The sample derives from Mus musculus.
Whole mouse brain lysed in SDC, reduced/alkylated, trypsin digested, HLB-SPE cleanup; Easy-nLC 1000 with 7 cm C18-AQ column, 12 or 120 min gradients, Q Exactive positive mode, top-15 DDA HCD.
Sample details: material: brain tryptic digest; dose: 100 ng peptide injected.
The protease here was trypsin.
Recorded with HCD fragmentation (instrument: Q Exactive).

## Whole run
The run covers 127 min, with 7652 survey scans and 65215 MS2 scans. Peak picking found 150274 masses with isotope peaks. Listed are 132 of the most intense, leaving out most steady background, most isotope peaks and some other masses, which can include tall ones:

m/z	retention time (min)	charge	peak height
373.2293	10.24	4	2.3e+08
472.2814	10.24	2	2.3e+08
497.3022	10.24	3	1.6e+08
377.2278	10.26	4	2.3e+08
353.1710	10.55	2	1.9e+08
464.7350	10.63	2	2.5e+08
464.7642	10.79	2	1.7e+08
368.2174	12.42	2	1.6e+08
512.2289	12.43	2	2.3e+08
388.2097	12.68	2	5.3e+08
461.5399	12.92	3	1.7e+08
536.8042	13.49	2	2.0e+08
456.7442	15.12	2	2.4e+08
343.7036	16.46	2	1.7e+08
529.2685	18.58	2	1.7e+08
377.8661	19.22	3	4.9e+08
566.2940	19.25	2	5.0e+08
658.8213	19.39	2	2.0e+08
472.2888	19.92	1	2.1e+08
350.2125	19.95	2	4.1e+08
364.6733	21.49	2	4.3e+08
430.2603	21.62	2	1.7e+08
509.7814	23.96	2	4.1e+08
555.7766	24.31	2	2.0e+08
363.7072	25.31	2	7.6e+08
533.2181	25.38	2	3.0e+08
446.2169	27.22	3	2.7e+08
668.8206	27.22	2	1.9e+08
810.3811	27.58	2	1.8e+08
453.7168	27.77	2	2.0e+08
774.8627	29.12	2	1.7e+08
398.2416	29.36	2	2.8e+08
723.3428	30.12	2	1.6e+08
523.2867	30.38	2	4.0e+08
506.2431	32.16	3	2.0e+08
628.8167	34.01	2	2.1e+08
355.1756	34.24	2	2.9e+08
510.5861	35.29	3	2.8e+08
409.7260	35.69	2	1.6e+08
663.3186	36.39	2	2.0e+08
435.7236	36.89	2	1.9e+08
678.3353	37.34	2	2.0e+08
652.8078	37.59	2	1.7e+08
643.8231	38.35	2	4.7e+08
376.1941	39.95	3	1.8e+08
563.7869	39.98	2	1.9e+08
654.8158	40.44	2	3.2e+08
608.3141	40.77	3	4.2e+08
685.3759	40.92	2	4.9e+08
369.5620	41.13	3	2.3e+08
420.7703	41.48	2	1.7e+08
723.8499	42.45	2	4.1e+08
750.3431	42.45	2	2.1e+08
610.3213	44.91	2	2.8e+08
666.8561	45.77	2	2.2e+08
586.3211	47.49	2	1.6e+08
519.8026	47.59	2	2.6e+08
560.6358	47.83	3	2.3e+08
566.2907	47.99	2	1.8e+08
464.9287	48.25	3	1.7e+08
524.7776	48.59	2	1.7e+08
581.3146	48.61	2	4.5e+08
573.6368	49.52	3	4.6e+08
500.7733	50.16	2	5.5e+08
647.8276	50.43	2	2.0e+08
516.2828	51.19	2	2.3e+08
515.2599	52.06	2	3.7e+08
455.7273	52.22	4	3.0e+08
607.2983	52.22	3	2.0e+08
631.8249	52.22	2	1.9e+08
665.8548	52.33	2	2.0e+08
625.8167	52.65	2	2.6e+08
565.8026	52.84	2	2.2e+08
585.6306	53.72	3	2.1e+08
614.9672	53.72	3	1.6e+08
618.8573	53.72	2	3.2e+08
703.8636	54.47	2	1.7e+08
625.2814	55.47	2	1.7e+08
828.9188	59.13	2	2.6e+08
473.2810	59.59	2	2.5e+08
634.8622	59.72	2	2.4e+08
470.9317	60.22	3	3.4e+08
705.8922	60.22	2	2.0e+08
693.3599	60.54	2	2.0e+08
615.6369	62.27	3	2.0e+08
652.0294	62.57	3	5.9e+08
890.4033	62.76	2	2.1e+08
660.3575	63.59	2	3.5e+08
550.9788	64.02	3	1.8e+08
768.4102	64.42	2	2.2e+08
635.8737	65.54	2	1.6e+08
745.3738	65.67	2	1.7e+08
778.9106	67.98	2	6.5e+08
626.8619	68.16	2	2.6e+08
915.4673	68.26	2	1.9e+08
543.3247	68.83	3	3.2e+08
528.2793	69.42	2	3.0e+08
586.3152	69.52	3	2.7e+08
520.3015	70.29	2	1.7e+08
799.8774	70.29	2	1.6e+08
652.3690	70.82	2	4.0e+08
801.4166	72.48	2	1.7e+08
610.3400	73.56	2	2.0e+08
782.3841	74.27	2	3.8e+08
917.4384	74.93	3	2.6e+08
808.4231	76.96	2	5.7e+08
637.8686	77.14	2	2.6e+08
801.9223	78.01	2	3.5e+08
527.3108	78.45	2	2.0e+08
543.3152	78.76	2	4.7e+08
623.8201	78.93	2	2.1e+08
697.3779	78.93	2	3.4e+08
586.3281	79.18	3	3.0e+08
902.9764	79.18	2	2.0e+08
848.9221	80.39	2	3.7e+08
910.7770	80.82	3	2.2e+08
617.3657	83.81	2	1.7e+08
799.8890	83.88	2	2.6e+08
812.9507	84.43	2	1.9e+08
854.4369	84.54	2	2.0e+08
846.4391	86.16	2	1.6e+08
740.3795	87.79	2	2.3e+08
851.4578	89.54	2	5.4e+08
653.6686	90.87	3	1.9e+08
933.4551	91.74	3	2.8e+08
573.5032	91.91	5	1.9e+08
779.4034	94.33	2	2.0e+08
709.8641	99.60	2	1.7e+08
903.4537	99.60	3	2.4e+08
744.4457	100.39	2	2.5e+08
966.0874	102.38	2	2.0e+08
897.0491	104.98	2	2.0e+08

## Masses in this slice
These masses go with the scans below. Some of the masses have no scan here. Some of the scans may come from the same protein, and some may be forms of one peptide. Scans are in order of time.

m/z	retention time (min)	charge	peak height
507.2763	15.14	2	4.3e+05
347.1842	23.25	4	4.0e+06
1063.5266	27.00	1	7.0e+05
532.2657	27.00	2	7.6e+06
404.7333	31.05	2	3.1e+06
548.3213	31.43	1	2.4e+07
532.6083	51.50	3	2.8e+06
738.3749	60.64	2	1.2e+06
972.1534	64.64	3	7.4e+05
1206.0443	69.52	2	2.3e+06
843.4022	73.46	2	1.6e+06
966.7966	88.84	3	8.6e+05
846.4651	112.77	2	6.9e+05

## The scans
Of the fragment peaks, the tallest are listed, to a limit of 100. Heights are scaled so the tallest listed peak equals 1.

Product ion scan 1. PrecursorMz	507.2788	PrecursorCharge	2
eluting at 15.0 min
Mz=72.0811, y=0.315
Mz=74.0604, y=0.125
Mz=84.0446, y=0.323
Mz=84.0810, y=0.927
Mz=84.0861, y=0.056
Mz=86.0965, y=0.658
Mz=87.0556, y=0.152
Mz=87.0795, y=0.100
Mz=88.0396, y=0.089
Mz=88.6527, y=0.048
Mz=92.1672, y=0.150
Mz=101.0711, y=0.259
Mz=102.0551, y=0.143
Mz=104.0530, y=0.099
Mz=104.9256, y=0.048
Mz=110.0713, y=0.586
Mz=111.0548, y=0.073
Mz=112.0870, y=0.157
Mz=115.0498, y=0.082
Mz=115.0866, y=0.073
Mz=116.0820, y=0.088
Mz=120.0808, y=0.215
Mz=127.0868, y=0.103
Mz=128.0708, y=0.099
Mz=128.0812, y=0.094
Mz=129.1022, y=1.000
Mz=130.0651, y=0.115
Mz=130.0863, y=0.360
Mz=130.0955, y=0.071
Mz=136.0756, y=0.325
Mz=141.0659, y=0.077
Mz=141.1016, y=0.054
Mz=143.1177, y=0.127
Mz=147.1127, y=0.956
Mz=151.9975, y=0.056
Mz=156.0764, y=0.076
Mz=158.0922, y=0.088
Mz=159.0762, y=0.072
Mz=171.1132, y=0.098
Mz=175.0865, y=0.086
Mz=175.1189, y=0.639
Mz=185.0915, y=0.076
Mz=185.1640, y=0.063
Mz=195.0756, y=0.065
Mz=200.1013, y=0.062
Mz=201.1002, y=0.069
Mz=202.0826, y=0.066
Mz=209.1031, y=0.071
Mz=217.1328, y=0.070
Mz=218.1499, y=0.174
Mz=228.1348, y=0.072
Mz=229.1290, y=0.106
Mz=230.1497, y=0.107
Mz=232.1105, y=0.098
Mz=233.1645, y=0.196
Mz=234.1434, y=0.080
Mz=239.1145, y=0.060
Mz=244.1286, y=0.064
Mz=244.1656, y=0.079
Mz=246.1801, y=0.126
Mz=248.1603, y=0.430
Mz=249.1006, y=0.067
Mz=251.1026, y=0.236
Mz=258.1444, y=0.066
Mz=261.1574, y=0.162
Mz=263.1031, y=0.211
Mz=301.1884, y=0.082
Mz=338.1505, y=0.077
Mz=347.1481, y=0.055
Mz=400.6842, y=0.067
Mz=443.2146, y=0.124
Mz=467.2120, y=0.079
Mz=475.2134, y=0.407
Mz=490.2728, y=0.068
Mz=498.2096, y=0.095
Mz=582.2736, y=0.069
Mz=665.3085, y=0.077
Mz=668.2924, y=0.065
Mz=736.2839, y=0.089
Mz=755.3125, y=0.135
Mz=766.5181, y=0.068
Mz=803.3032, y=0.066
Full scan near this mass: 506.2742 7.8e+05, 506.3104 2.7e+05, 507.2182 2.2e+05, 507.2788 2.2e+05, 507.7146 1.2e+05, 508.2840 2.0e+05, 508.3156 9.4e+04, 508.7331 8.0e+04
Interpretation: no confident match

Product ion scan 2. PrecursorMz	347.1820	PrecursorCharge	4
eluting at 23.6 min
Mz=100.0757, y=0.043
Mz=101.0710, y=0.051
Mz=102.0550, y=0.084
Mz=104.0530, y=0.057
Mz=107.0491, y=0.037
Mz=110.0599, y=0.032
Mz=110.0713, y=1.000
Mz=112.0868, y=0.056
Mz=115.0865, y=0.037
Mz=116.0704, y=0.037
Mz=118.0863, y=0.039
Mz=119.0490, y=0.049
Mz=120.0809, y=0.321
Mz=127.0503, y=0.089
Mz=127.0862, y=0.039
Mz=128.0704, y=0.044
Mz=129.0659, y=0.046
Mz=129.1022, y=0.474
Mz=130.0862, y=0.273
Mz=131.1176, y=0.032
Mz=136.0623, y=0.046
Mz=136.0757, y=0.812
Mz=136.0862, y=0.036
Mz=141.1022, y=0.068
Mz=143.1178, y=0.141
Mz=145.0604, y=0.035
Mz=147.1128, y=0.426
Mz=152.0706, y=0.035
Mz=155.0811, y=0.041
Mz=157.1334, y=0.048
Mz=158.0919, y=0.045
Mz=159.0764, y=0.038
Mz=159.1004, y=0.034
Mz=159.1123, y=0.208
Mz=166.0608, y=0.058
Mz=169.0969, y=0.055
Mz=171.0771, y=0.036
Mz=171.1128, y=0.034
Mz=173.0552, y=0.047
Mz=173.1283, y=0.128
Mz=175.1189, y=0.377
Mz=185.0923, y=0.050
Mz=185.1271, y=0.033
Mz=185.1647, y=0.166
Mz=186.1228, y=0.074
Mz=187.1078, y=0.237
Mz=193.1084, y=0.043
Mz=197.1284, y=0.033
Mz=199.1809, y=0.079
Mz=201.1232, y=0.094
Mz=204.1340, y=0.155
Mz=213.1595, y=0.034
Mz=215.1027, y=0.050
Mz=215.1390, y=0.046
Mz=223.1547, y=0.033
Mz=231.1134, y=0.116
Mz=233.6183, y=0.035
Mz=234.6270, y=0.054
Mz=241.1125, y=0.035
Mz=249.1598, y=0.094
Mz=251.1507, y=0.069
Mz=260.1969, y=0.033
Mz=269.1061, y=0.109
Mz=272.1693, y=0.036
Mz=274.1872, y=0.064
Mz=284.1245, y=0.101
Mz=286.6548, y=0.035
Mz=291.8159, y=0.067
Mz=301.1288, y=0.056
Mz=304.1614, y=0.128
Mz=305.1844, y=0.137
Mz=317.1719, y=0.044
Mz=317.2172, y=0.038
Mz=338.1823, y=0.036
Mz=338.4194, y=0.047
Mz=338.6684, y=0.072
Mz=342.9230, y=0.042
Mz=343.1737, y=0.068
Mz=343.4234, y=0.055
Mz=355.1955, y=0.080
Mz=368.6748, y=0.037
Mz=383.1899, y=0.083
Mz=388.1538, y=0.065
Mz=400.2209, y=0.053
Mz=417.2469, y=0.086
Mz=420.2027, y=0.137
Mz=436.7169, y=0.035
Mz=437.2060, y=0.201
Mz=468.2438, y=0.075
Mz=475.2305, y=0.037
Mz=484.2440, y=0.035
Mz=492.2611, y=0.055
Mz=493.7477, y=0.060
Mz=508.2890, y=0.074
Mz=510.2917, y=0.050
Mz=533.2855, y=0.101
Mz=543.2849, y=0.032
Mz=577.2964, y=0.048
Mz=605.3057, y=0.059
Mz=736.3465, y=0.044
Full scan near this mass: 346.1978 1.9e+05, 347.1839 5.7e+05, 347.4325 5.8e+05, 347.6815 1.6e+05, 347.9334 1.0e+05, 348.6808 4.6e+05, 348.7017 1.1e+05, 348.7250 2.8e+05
Interpretation: KGDVLHMHYTGK
Conf.: 0.99
Fragment ions:
147.1128	y1
204.1340	y2
305.1844	y3
468.2438	y4
234.6270	y4 2+
605.3057	y5
736.3465	y6
368.6748	y6 2+
437.2060	y7 2+
493.7477	y8 2+
543.2849	y9 2+
186.1228	b2
400.2209	b4
129.1022	y1-H2O
130.0862	y1-NH3
187.1078	y2-NH3
169.0969	b2-NH3
284.1245	b3-NH3
383.1899	b4-NH3
317.1719	b6-NH3 2+
342.9230	precursor-NH3 4+
145.0604	internal-GD-CO
159.0764	internal-TG
173.0552	internal-GD
185.1647	internal-VL-CO
213.1595	internal-VL
215.1027	internal-DV
223.1547	internal-LH-CO
241.1125	internal-HM-CO
251.1507	internal-LH
269.1061	internal-HM
301.1288	internal-HY
104.0530	immonium M
110.0713	immonium H
136.0757	immonium Y
343.1737	precursor-NH3 4+ M+1
343.4234	precursor-NH3 4+ M+2

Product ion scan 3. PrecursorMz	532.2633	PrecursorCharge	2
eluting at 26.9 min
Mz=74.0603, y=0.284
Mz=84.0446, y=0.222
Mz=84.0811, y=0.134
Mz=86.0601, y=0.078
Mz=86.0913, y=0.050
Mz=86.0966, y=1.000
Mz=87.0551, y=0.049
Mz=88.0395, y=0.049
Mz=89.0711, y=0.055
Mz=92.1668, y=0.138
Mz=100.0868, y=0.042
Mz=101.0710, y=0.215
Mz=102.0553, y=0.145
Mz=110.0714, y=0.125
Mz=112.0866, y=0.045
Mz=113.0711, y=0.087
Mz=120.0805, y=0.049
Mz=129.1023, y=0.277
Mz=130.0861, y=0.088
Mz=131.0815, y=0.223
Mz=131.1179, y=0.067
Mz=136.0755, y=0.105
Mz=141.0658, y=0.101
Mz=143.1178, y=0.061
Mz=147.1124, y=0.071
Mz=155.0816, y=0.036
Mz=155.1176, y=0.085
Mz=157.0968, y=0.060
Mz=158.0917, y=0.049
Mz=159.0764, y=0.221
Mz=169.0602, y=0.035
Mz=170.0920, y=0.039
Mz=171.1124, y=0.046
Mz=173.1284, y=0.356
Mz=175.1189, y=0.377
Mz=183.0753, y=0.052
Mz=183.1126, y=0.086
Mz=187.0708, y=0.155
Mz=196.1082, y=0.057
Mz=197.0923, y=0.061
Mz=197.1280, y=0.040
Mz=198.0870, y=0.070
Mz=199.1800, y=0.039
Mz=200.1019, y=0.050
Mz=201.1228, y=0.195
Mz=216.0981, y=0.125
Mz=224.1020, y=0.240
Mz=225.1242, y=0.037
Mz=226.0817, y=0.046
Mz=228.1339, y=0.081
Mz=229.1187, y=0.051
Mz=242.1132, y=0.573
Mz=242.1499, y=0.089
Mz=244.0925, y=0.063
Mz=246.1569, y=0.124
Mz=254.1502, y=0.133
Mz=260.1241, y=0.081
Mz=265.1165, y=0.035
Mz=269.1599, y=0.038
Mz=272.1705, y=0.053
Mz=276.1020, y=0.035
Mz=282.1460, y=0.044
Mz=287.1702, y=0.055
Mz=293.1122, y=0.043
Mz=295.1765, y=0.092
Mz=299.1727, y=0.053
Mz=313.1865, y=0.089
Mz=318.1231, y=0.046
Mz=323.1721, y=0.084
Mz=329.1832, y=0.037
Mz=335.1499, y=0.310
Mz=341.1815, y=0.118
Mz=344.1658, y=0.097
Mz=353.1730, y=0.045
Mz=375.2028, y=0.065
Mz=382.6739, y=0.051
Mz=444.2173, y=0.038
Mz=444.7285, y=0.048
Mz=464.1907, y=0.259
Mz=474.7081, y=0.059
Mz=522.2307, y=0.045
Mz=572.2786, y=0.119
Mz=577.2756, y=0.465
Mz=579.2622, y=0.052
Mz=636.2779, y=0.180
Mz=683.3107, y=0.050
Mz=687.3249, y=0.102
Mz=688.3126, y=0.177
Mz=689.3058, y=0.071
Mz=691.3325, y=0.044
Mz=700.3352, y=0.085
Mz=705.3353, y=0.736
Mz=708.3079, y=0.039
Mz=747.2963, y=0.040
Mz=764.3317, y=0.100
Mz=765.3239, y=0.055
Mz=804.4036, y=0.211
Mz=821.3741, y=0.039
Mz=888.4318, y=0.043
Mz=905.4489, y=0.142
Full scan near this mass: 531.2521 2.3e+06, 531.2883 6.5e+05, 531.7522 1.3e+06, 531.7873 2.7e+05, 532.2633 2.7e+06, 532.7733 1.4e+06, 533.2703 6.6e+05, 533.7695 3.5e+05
Interpretation: GTTVQLEC(cam)R
Conf.: 0.99
Fragment ions:
175.1189	y1
335.1499	y2
464.1907	y3
577.2756	y4
705.3353	y5
353.1730	y5 2+
804.4036	y6
905.4489	y7
159.0764	b2
260.1241	b3
158.0917	y1-NH3
318.1231	y2-NH3
687.3249	y5-H2O
688.3126	y5-NH3
344.1658	y5-H2O 2+
888.4318	y7-NH3
141.0658	b2-H2O
242.1132	b3-H2O
341.1815	b4-H2O
131.0815	a2
173.1284	internal-TV-CO
183.1126	internal-TV-H2O
201.1228	internal-TV
228.1339	internal-VQ
242.1499	internal-QL
329.1832	internal-TVQ
74.0603	immonium T
84.0446	immonium E-H2O
86.0966	immonium L/I
101.0710	immonium Q
102.0553	immonium E
112.0866	immonium R-NH3

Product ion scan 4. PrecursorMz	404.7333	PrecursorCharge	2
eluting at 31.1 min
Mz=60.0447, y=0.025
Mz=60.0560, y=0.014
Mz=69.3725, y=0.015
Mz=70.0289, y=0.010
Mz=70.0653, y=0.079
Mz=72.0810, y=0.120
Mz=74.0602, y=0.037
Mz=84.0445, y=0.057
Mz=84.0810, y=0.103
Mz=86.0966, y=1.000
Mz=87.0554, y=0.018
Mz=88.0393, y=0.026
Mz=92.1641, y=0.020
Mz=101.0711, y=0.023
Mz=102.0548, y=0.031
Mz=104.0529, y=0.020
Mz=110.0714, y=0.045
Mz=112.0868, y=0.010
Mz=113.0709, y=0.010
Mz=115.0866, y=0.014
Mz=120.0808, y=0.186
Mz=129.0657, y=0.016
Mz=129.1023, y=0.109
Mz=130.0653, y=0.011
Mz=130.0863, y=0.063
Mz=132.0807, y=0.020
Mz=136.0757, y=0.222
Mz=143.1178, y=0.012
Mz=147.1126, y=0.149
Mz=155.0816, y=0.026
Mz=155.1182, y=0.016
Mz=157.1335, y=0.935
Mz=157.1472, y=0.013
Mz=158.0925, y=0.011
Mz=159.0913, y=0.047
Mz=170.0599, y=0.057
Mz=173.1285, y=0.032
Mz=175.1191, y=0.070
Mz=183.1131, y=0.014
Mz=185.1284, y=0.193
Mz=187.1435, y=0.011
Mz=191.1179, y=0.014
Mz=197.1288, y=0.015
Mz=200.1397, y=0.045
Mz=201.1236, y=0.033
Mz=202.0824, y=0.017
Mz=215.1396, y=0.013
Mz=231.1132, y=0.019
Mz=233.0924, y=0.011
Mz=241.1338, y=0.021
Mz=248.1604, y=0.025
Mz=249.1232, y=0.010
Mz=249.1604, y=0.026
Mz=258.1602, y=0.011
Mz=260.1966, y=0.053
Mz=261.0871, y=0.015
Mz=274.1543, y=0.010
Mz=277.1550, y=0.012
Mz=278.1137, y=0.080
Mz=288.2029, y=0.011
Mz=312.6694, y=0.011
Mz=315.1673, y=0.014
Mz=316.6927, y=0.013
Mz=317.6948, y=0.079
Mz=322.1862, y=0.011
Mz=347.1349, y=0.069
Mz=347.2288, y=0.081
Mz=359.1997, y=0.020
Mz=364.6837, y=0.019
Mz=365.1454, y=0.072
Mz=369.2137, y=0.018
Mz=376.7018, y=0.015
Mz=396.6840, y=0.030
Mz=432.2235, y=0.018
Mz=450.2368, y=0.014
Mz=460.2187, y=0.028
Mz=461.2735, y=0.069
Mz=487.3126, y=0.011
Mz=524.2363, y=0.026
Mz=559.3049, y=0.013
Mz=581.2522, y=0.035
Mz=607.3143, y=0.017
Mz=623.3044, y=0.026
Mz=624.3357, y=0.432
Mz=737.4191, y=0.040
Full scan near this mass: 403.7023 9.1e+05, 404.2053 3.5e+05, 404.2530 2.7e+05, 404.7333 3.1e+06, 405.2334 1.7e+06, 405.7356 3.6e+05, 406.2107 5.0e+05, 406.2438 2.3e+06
Interpretation: ALYNSIK
Conf.: 0.99
Fragment ions:
147.1126	y1
260.1966	y2
347.2288	y3
461.2735	y4
624.3357	y5
312.6694	y5 2+
737.4191	y6
369.2137	y6 2+
185.1284	b2
129.1023	y1-H2O
130.0863	y1-NH3
607.3143	y5-NH3
157.1335	a2
173.1285	internal-SI-CO
183.1131	internal-SI-H2O
201.1236	internal-SI
202.0824	internal-NS
249.1604	internal-LY-CO
277.1550	internal-LY
278.1137	internal-YN
315.1673	internal-NSI
347.1349	internal-YNS-H2O
365.1454	internal-YNS
60.0447	immonium S
84.0810	immonium K-NH3
86.0966	immonium L/I
87.0554	immonium N
136.0757	immonium Y

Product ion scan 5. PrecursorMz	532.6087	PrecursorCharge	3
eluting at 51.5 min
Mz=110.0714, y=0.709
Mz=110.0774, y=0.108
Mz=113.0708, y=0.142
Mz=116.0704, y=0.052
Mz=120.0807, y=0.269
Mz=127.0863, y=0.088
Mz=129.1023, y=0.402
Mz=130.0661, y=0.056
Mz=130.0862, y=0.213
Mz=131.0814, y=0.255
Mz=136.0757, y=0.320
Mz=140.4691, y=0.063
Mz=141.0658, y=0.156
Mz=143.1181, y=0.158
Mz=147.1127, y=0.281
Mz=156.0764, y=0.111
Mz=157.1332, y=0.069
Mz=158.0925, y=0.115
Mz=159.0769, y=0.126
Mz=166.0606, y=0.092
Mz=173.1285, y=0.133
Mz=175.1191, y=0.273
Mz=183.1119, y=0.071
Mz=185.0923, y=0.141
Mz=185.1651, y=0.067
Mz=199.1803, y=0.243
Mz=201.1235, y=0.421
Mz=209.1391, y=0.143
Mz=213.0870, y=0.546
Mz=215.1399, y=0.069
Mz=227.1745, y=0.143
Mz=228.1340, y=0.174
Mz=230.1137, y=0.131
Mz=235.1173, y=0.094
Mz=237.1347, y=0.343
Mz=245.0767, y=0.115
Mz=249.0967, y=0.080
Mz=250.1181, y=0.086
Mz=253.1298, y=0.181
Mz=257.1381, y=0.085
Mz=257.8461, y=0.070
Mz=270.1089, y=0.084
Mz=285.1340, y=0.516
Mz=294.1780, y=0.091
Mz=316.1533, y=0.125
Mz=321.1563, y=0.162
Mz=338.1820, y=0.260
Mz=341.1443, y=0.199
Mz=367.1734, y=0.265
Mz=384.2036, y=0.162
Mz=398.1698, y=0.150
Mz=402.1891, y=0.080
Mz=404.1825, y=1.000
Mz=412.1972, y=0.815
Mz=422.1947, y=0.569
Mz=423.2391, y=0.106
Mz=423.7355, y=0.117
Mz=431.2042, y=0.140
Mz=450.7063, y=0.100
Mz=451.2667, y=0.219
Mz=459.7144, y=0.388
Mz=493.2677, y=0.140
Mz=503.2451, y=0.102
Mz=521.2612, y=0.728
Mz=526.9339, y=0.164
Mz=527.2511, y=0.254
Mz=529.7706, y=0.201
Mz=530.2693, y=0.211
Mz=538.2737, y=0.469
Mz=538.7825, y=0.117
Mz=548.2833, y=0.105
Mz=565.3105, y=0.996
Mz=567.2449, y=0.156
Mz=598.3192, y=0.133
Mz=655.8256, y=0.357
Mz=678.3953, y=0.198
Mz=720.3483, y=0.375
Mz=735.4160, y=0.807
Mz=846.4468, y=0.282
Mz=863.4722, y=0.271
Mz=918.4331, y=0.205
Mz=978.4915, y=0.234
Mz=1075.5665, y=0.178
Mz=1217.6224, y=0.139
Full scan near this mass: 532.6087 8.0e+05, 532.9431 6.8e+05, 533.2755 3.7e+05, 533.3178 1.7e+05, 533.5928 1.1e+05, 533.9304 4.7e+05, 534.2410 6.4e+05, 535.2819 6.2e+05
Interpretation: HFHVPDQGINIYR
Conf.: 0.99
Fragment ions:
175.1191	y1
338.1820	y2
451.2667	y3
565.3105	y4
678.3953	y5
735.4160	y6
863.4722	y7
978.4915	y8
1075.5665	y9
538.2737	y9 2+
285.1340	b2
422.1947	b3
521.2612	b4
367.1734	b6 2+
431.2042	b7 2+
918.4331	b8
459.7144	b8 2+
158.0925	y1-NH3
321.1563	y2-NH3
548.2833	y4-NH3
846.4468	y7-NH3
529.7706	y9-NH3 2+
404.1825	b3-H2O
503.2451	b4-H2O
450.7063	b8-H2O 2+
257.1381	a2
493.2677	a4
526.9339	precursor-NH3 3+
185.0923	internal-PD-CO
209.1391	internal-HV-CO
213.0870	internal-PD
228.1340	internal-IN
237.1347	internal-HV
341.1443	internal-PDQ
384.2036	internal-FHV
398.1698	internal-PDQG
110.0714	immonium H
120.0807	immonium F
136.0757	immonium Y
530.2693	y9-NH3 2+ M+1

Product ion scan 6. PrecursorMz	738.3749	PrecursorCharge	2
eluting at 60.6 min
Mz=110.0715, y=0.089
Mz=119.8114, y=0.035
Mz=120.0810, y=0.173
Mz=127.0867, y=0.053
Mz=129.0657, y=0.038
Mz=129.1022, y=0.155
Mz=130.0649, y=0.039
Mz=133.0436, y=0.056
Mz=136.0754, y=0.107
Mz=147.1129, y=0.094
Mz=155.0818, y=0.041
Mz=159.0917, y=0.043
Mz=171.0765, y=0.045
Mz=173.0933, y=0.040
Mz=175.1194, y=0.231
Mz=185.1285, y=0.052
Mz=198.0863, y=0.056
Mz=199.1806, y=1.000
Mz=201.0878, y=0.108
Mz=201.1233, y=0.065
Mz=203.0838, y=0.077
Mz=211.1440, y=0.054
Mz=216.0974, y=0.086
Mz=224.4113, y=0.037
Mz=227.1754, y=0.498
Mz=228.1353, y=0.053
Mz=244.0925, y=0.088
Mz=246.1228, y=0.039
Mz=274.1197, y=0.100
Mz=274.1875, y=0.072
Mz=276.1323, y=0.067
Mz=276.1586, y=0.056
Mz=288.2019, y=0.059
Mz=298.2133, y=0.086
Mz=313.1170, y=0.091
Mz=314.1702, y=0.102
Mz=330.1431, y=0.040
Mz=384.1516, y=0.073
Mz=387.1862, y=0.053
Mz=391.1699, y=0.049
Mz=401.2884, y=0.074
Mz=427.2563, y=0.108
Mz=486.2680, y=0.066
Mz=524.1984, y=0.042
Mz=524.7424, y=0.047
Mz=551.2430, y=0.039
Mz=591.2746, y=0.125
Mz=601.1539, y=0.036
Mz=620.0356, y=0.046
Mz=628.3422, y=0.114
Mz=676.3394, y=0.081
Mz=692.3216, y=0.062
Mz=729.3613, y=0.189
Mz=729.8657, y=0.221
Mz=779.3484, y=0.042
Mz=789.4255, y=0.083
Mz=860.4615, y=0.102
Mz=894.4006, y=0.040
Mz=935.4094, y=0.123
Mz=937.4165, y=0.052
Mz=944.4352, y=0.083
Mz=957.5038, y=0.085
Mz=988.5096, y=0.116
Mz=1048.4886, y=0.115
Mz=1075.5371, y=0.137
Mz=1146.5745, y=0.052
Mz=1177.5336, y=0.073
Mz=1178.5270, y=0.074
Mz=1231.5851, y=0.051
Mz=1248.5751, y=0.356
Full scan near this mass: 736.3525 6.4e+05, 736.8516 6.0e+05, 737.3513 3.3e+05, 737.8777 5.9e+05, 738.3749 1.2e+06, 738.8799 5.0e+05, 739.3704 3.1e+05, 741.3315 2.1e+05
Interpretation: QSNASQALC(cam)DIIR
Conf.: 0.99
Fragment ions:
175.1194	y1
288.2019	y2
401.2884	y3
676.3394	y5
789.4255	y6
860.4615	y7
988.5096	y8
1075.5371	y9
1146.5745	y10
216.0974	b2
330.1431	b3
198.0863	b2-H2O
313.1170	b3-NH3
384.1516	b4-NH3
729.3613	precursor-H2O 2+
729.8657	precursor-NH3 2+
133.0436	immonium C(cam)

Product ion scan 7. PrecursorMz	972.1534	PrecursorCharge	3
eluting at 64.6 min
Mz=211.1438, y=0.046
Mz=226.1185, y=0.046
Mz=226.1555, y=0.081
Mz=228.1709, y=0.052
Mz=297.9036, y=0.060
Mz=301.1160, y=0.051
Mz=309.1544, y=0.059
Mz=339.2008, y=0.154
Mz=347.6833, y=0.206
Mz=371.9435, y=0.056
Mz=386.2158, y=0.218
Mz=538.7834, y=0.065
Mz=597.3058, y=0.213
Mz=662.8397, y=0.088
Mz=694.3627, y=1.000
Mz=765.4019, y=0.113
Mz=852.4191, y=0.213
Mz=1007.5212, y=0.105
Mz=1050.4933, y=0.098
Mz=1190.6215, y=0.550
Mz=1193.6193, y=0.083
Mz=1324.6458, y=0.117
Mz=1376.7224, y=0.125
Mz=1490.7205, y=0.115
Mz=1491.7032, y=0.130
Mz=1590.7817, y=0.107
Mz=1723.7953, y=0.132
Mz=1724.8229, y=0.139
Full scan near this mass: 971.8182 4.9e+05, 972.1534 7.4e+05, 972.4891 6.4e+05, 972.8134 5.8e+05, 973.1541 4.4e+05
Interpretation: ANGNPKPTVQWMVN(deam)GEPLQSAPPNPNR
Conf.: 0.80
Lower-ranked matches: other, 0.20
Fragment ions:
386.2158	y3
597.3058	y5
694.3627	y6
347.6833	y6 2+
765.4019	y7
852.4191	y8
1190.6215	y11
1491.7032	y14
1590.7817	y15
1007.5212	b10
1193.6193	b11
1324.6458	b12
662.8397	b12 2+
1724.8229	b16
538.7834	y10-NH3 2+
211.1438	internal-PL
226.1555	internal-PK
309.1544	internal-PPN
339.2008	internal-PLQ

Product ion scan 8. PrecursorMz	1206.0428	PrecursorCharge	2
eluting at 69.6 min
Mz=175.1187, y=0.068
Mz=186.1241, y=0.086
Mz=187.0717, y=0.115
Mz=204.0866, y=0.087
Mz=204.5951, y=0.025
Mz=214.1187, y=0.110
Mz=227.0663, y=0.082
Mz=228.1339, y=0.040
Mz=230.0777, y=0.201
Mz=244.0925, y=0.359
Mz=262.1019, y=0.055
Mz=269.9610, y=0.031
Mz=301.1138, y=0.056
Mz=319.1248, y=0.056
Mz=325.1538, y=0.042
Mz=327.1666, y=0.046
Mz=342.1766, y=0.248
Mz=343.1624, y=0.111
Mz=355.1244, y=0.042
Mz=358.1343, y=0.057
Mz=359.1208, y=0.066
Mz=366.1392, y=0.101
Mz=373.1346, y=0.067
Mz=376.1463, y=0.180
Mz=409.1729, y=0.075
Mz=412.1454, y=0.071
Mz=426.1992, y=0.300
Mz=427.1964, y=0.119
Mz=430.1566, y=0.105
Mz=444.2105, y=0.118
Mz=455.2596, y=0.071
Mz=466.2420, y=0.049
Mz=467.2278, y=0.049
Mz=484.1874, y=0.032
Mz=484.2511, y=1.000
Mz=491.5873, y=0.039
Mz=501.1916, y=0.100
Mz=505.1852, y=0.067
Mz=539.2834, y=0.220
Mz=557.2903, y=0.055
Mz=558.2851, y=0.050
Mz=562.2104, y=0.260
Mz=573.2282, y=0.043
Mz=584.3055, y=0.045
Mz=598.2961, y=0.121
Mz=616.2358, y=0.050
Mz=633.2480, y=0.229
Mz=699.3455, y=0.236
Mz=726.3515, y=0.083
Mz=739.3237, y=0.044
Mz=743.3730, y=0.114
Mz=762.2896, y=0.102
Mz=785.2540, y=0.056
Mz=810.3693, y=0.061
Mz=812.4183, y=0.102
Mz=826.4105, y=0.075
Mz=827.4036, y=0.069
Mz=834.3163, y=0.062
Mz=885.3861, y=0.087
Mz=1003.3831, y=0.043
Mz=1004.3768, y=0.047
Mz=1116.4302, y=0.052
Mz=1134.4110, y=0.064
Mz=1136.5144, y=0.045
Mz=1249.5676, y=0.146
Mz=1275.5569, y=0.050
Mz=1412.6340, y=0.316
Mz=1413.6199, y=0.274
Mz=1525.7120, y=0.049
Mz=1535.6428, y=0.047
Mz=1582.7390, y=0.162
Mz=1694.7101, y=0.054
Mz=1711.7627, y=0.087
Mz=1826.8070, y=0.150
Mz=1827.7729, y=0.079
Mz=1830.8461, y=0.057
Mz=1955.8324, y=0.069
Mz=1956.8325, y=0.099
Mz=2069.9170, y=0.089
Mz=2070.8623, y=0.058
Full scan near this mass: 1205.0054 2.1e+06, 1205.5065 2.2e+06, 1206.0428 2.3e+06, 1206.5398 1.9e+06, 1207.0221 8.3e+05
Interpretation: NVQLEDEGIYNC(cam)YITNPPDR with an M+1 precursor
Conf.: 0.40
Lower-ranked matches: other, 0.60
Fragment ions:
175.1187	y1
484.2511	y4
598.2961	y5
699.3455	y6
812.4183	y7
1249.5676	y10
1412.6340	y11
1525.7120	y12
1582.7390	y13
1826.8070	y15
1955.8324	y16
214.1187	b2
342.1766	b3
455.2596	b4
584.3055	b5
885.3861	b8
1711.7627	b14
466.2420	y4-H2O
467.2278	y4-NH3
325.1538	b3-NH3
810.3693	b7-H2O
1694.7101	b14-NH3
186.1241	a2
1956.8325	y16 M+1

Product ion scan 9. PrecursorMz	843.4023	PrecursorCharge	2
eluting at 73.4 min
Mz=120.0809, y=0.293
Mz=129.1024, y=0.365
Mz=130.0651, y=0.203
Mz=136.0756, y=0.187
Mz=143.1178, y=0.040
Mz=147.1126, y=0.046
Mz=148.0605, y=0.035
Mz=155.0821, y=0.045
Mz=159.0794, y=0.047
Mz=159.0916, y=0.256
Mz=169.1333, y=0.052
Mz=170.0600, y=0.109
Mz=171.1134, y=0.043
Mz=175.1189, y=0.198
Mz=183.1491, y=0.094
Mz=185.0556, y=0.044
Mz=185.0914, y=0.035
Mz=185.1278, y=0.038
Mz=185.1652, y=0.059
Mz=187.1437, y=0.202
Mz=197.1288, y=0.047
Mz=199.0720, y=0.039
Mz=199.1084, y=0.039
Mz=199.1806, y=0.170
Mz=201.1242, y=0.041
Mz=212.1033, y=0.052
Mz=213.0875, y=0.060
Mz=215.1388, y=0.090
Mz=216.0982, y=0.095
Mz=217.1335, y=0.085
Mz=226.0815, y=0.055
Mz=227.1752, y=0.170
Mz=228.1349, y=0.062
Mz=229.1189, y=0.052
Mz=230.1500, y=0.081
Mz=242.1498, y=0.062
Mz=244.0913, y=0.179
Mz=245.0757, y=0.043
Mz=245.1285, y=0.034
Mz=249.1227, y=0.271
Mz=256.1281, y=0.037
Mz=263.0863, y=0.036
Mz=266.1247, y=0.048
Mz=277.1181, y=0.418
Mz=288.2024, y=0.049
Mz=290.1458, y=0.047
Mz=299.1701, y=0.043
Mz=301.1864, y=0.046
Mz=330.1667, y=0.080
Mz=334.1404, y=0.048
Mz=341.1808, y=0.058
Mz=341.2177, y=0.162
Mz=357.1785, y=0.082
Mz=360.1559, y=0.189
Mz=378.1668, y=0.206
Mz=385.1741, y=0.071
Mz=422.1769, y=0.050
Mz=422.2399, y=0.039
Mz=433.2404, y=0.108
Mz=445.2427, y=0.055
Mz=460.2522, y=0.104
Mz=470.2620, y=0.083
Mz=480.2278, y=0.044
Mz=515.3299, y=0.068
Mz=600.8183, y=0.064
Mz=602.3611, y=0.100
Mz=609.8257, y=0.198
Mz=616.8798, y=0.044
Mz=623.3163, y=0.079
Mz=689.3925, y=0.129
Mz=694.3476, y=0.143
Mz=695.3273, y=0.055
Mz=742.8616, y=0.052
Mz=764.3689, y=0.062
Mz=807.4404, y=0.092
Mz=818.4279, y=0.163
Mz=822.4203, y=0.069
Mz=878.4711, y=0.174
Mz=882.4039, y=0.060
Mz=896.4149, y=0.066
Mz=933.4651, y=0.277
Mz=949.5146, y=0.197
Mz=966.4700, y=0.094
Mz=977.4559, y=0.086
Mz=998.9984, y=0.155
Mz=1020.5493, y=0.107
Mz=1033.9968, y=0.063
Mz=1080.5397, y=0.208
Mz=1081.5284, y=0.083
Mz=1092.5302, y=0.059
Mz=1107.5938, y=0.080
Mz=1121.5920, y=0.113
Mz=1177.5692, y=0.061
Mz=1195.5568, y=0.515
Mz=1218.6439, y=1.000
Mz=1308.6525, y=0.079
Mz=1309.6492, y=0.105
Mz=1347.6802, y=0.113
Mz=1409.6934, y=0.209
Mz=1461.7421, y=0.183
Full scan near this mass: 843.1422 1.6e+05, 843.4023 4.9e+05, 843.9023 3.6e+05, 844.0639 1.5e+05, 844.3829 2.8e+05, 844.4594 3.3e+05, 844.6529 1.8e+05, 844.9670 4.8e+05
Interpretation: FETIDFDESSGAVLR
Conf.: 0.99
Fragment ions:
175.1189	y1
288.2024	y2
515.3299	y5
602.3611	y6
689.3925	y7
818.4279	y8
933.4651	y9
1080.5397	y10
1195.5568	y11
1308.6525	y12
1409.6934	y13
277.1181	b2
378.1668	b3
360.1559	b3-H2O
249.1227	a2
216.0982	internal-SGA
228.1349	internal-GAV
330.1667	internal-TID
341.2177	internal-GAVL
120.0809	immonium F
1309.6492	y12 M+1

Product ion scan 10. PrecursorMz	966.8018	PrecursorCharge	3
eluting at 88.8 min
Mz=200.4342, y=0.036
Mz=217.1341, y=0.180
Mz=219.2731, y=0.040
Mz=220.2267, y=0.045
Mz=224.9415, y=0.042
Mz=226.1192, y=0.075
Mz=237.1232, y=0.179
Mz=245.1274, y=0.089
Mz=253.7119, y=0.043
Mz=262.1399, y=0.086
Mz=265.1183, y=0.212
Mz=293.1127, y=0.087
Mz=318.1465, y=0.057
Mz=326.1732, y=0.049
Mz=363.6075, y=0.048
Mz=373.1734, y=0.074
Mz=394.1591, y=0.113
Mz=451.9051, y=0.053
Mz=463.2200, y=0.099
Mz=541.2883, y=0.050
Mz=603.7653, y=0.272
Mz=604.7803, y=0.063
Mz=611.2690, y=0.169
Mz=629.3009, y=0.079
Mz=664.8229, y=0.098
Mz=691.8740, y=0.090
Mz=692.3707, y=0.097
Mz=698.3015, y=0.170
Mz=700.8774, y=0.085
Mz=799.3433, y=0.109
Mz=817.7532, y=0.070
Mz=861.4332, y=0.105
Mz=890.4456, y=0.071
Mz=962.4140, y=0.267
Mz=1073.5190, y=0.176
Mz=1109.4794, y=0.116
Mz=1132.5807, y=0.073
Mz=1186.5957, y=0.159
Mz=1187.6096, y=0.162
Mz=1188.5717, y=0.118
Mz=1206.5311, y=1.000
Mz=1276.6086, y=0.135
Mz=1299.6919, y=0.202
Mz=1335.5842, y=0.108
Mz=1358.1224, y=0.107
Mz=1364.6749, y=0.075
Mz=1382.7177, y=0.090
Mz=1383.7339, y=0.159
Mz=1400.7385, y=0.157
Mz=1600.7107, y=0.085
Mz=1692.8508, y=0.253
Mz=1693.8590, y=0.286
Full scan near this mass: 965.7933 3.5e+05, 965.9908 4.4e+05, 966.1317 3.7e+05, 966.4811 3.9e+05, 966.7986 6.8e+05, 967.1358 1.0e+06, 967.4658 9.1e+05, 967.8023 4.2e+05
Interpretation: AIYDIERPDLITYEPFYTSGYEDK
Conf.: 0.99
Fragment ions:
262.1399	y2
611.2690	y5
698.3015	y6
799.3433	y7
962.4140	y8
1109.4794	y9
1206.5311	y10
603.7653	y10 2+
1335.5842	y11
463.2200	b4
861.4332	b7
1073.5190	b9
1186.5957	b10
1299.6919	b11
1400.7385	b12
700.8774	b12 2+
1692.8508	b14
373.1734	y3-H2O
1382.7177	b12-H2O
1383.7339	b12-NH3
691.8740	b12-H2O 2+
692.3707	b12-NH3 2+
217.1341	internal-PF-CO
237.1232	internal-TY-CO
245.1274	internal-PF
265.1183	internal-TY
293.1127	internal-YE
326.1732	internal-PDL
394.1591	internal-TYE
1693.8590	b14 M+1

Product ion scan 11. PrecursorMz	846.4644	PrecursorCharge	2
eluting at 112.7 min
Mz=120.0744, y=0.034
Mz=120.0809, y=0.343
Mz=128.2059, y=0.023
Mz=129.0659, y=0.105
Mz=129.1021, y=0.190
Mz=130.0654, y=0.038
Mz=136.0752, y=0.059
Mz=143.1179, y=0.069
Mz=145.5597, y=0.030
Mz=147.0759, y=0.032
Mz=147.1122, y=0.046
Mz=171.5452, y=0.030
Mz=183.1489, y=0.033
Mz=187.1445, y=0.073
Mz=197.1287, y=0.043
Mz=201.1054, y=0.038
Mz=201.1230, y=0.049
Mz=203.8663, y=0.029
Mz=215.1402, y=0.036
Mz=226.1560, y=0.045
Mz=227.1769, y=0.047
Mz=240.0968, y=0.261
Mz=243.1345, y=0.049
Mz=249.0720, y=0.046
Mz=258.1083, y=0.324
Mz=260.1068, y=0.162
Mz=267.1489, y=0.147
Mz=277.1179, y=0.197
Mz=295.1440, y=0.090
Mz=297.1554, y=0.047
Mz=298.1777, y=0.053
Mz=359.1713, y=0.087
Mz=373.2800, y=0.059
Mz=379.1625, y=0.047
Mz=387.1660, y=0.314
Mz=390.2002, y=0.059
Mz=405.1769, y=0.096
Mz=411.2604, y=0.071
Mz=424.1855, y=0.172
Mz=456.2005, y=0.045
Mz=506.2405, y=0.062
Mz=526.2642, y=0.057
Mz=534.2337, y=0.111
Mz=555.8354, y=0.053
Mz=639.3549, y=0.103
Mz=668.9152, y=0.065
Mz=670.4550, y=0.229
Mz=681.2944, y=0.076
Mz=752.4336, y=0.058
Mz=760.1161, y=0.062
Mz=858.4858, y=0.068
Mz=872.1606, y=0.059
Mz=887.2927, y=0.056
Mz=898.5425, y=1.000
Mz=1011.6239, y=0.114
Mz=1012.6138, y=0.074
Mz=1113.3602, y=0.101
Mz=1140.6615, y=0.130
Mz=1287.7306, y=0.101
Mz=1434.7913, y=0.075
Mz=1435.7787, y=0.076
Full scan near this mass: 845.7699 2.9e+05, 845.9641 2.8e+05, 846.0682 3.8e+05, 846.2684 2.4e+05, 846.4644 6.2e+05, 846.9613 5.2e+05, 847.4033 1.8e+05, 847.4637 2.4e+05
Interpretation: EQFFEIPMPSIILK
Conf.: 0.99
Fragment ions:
147.1122	y1
373.2800	y3
670.4550	y6
898.5425	y8
1011.6239	y9
1140.6615	y10
1287.7306	y11
1434.7913	y12
258.1083	b2
405.1769	b3
681.2944	b5
129.1021	y1-H2O
240.0968	b2-H2O
387.1660	b3-H2O
534.2337	b4-H2O
201.1230	internal-SI
215.1402	internal-EI-CO
227.1769	internal-II
243.1345	internal-EI
267.1489	internal-FF-CO
277.1179	internal-FE
295.1440	internal-FF
298.1777	internal-PSI
390.2002	internal-FEI
411.2604	internal-PSII
424.1855	internal-FFE
526.2642	internal-PMPSI
639.3549	internal-PMPSII
120.0809	immonium F

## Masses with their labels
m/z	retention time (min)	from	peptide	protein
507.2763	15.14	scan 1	not assigned	-
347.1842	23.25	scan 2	KGDVLHMHYTGK	Fkbp2
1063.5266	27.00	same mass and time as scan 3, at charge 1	GTTVQLEC(cam)R	Nfasc
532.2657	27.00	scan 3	GTTVQLEC(cam)R	Nfasc
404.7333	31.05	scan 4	ALYNSIK	Psd3
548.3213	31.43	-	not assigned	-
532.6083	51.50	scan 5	HFHVPDQGINIYR	Ablim1
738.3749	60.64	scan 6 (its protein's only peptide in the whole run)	QSNASQALC(cam)DIIR	Ppp6r2 (rests on one peptide)
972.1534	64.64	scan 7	ANGNPKPTVQWMVN(deam)GEPLQSAPPNPNR (uncertain)	Nfasc, if the peptide is right
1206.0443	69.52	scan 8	NVQLEDEGIYNC(cam)YITNPPDR with an M+1 precursor (only a guess)	Scn2b, if the peptide is right
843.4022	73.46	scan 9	FETIDFDESSGAVLR	Ptprs
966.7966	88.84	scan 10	AIYDIERPDLITYEPFYTSGYEDK	Ablim1
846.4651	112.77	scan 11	EQFFEIPMPSIILK	Gdpd1

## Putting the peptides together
- Scans 5 and 10: 2 peptides of Actin-binding LIM protein 1 (Ablim1, Q8K4G5). These scans cover residues 438-461 and 595-607 of its 861 residues.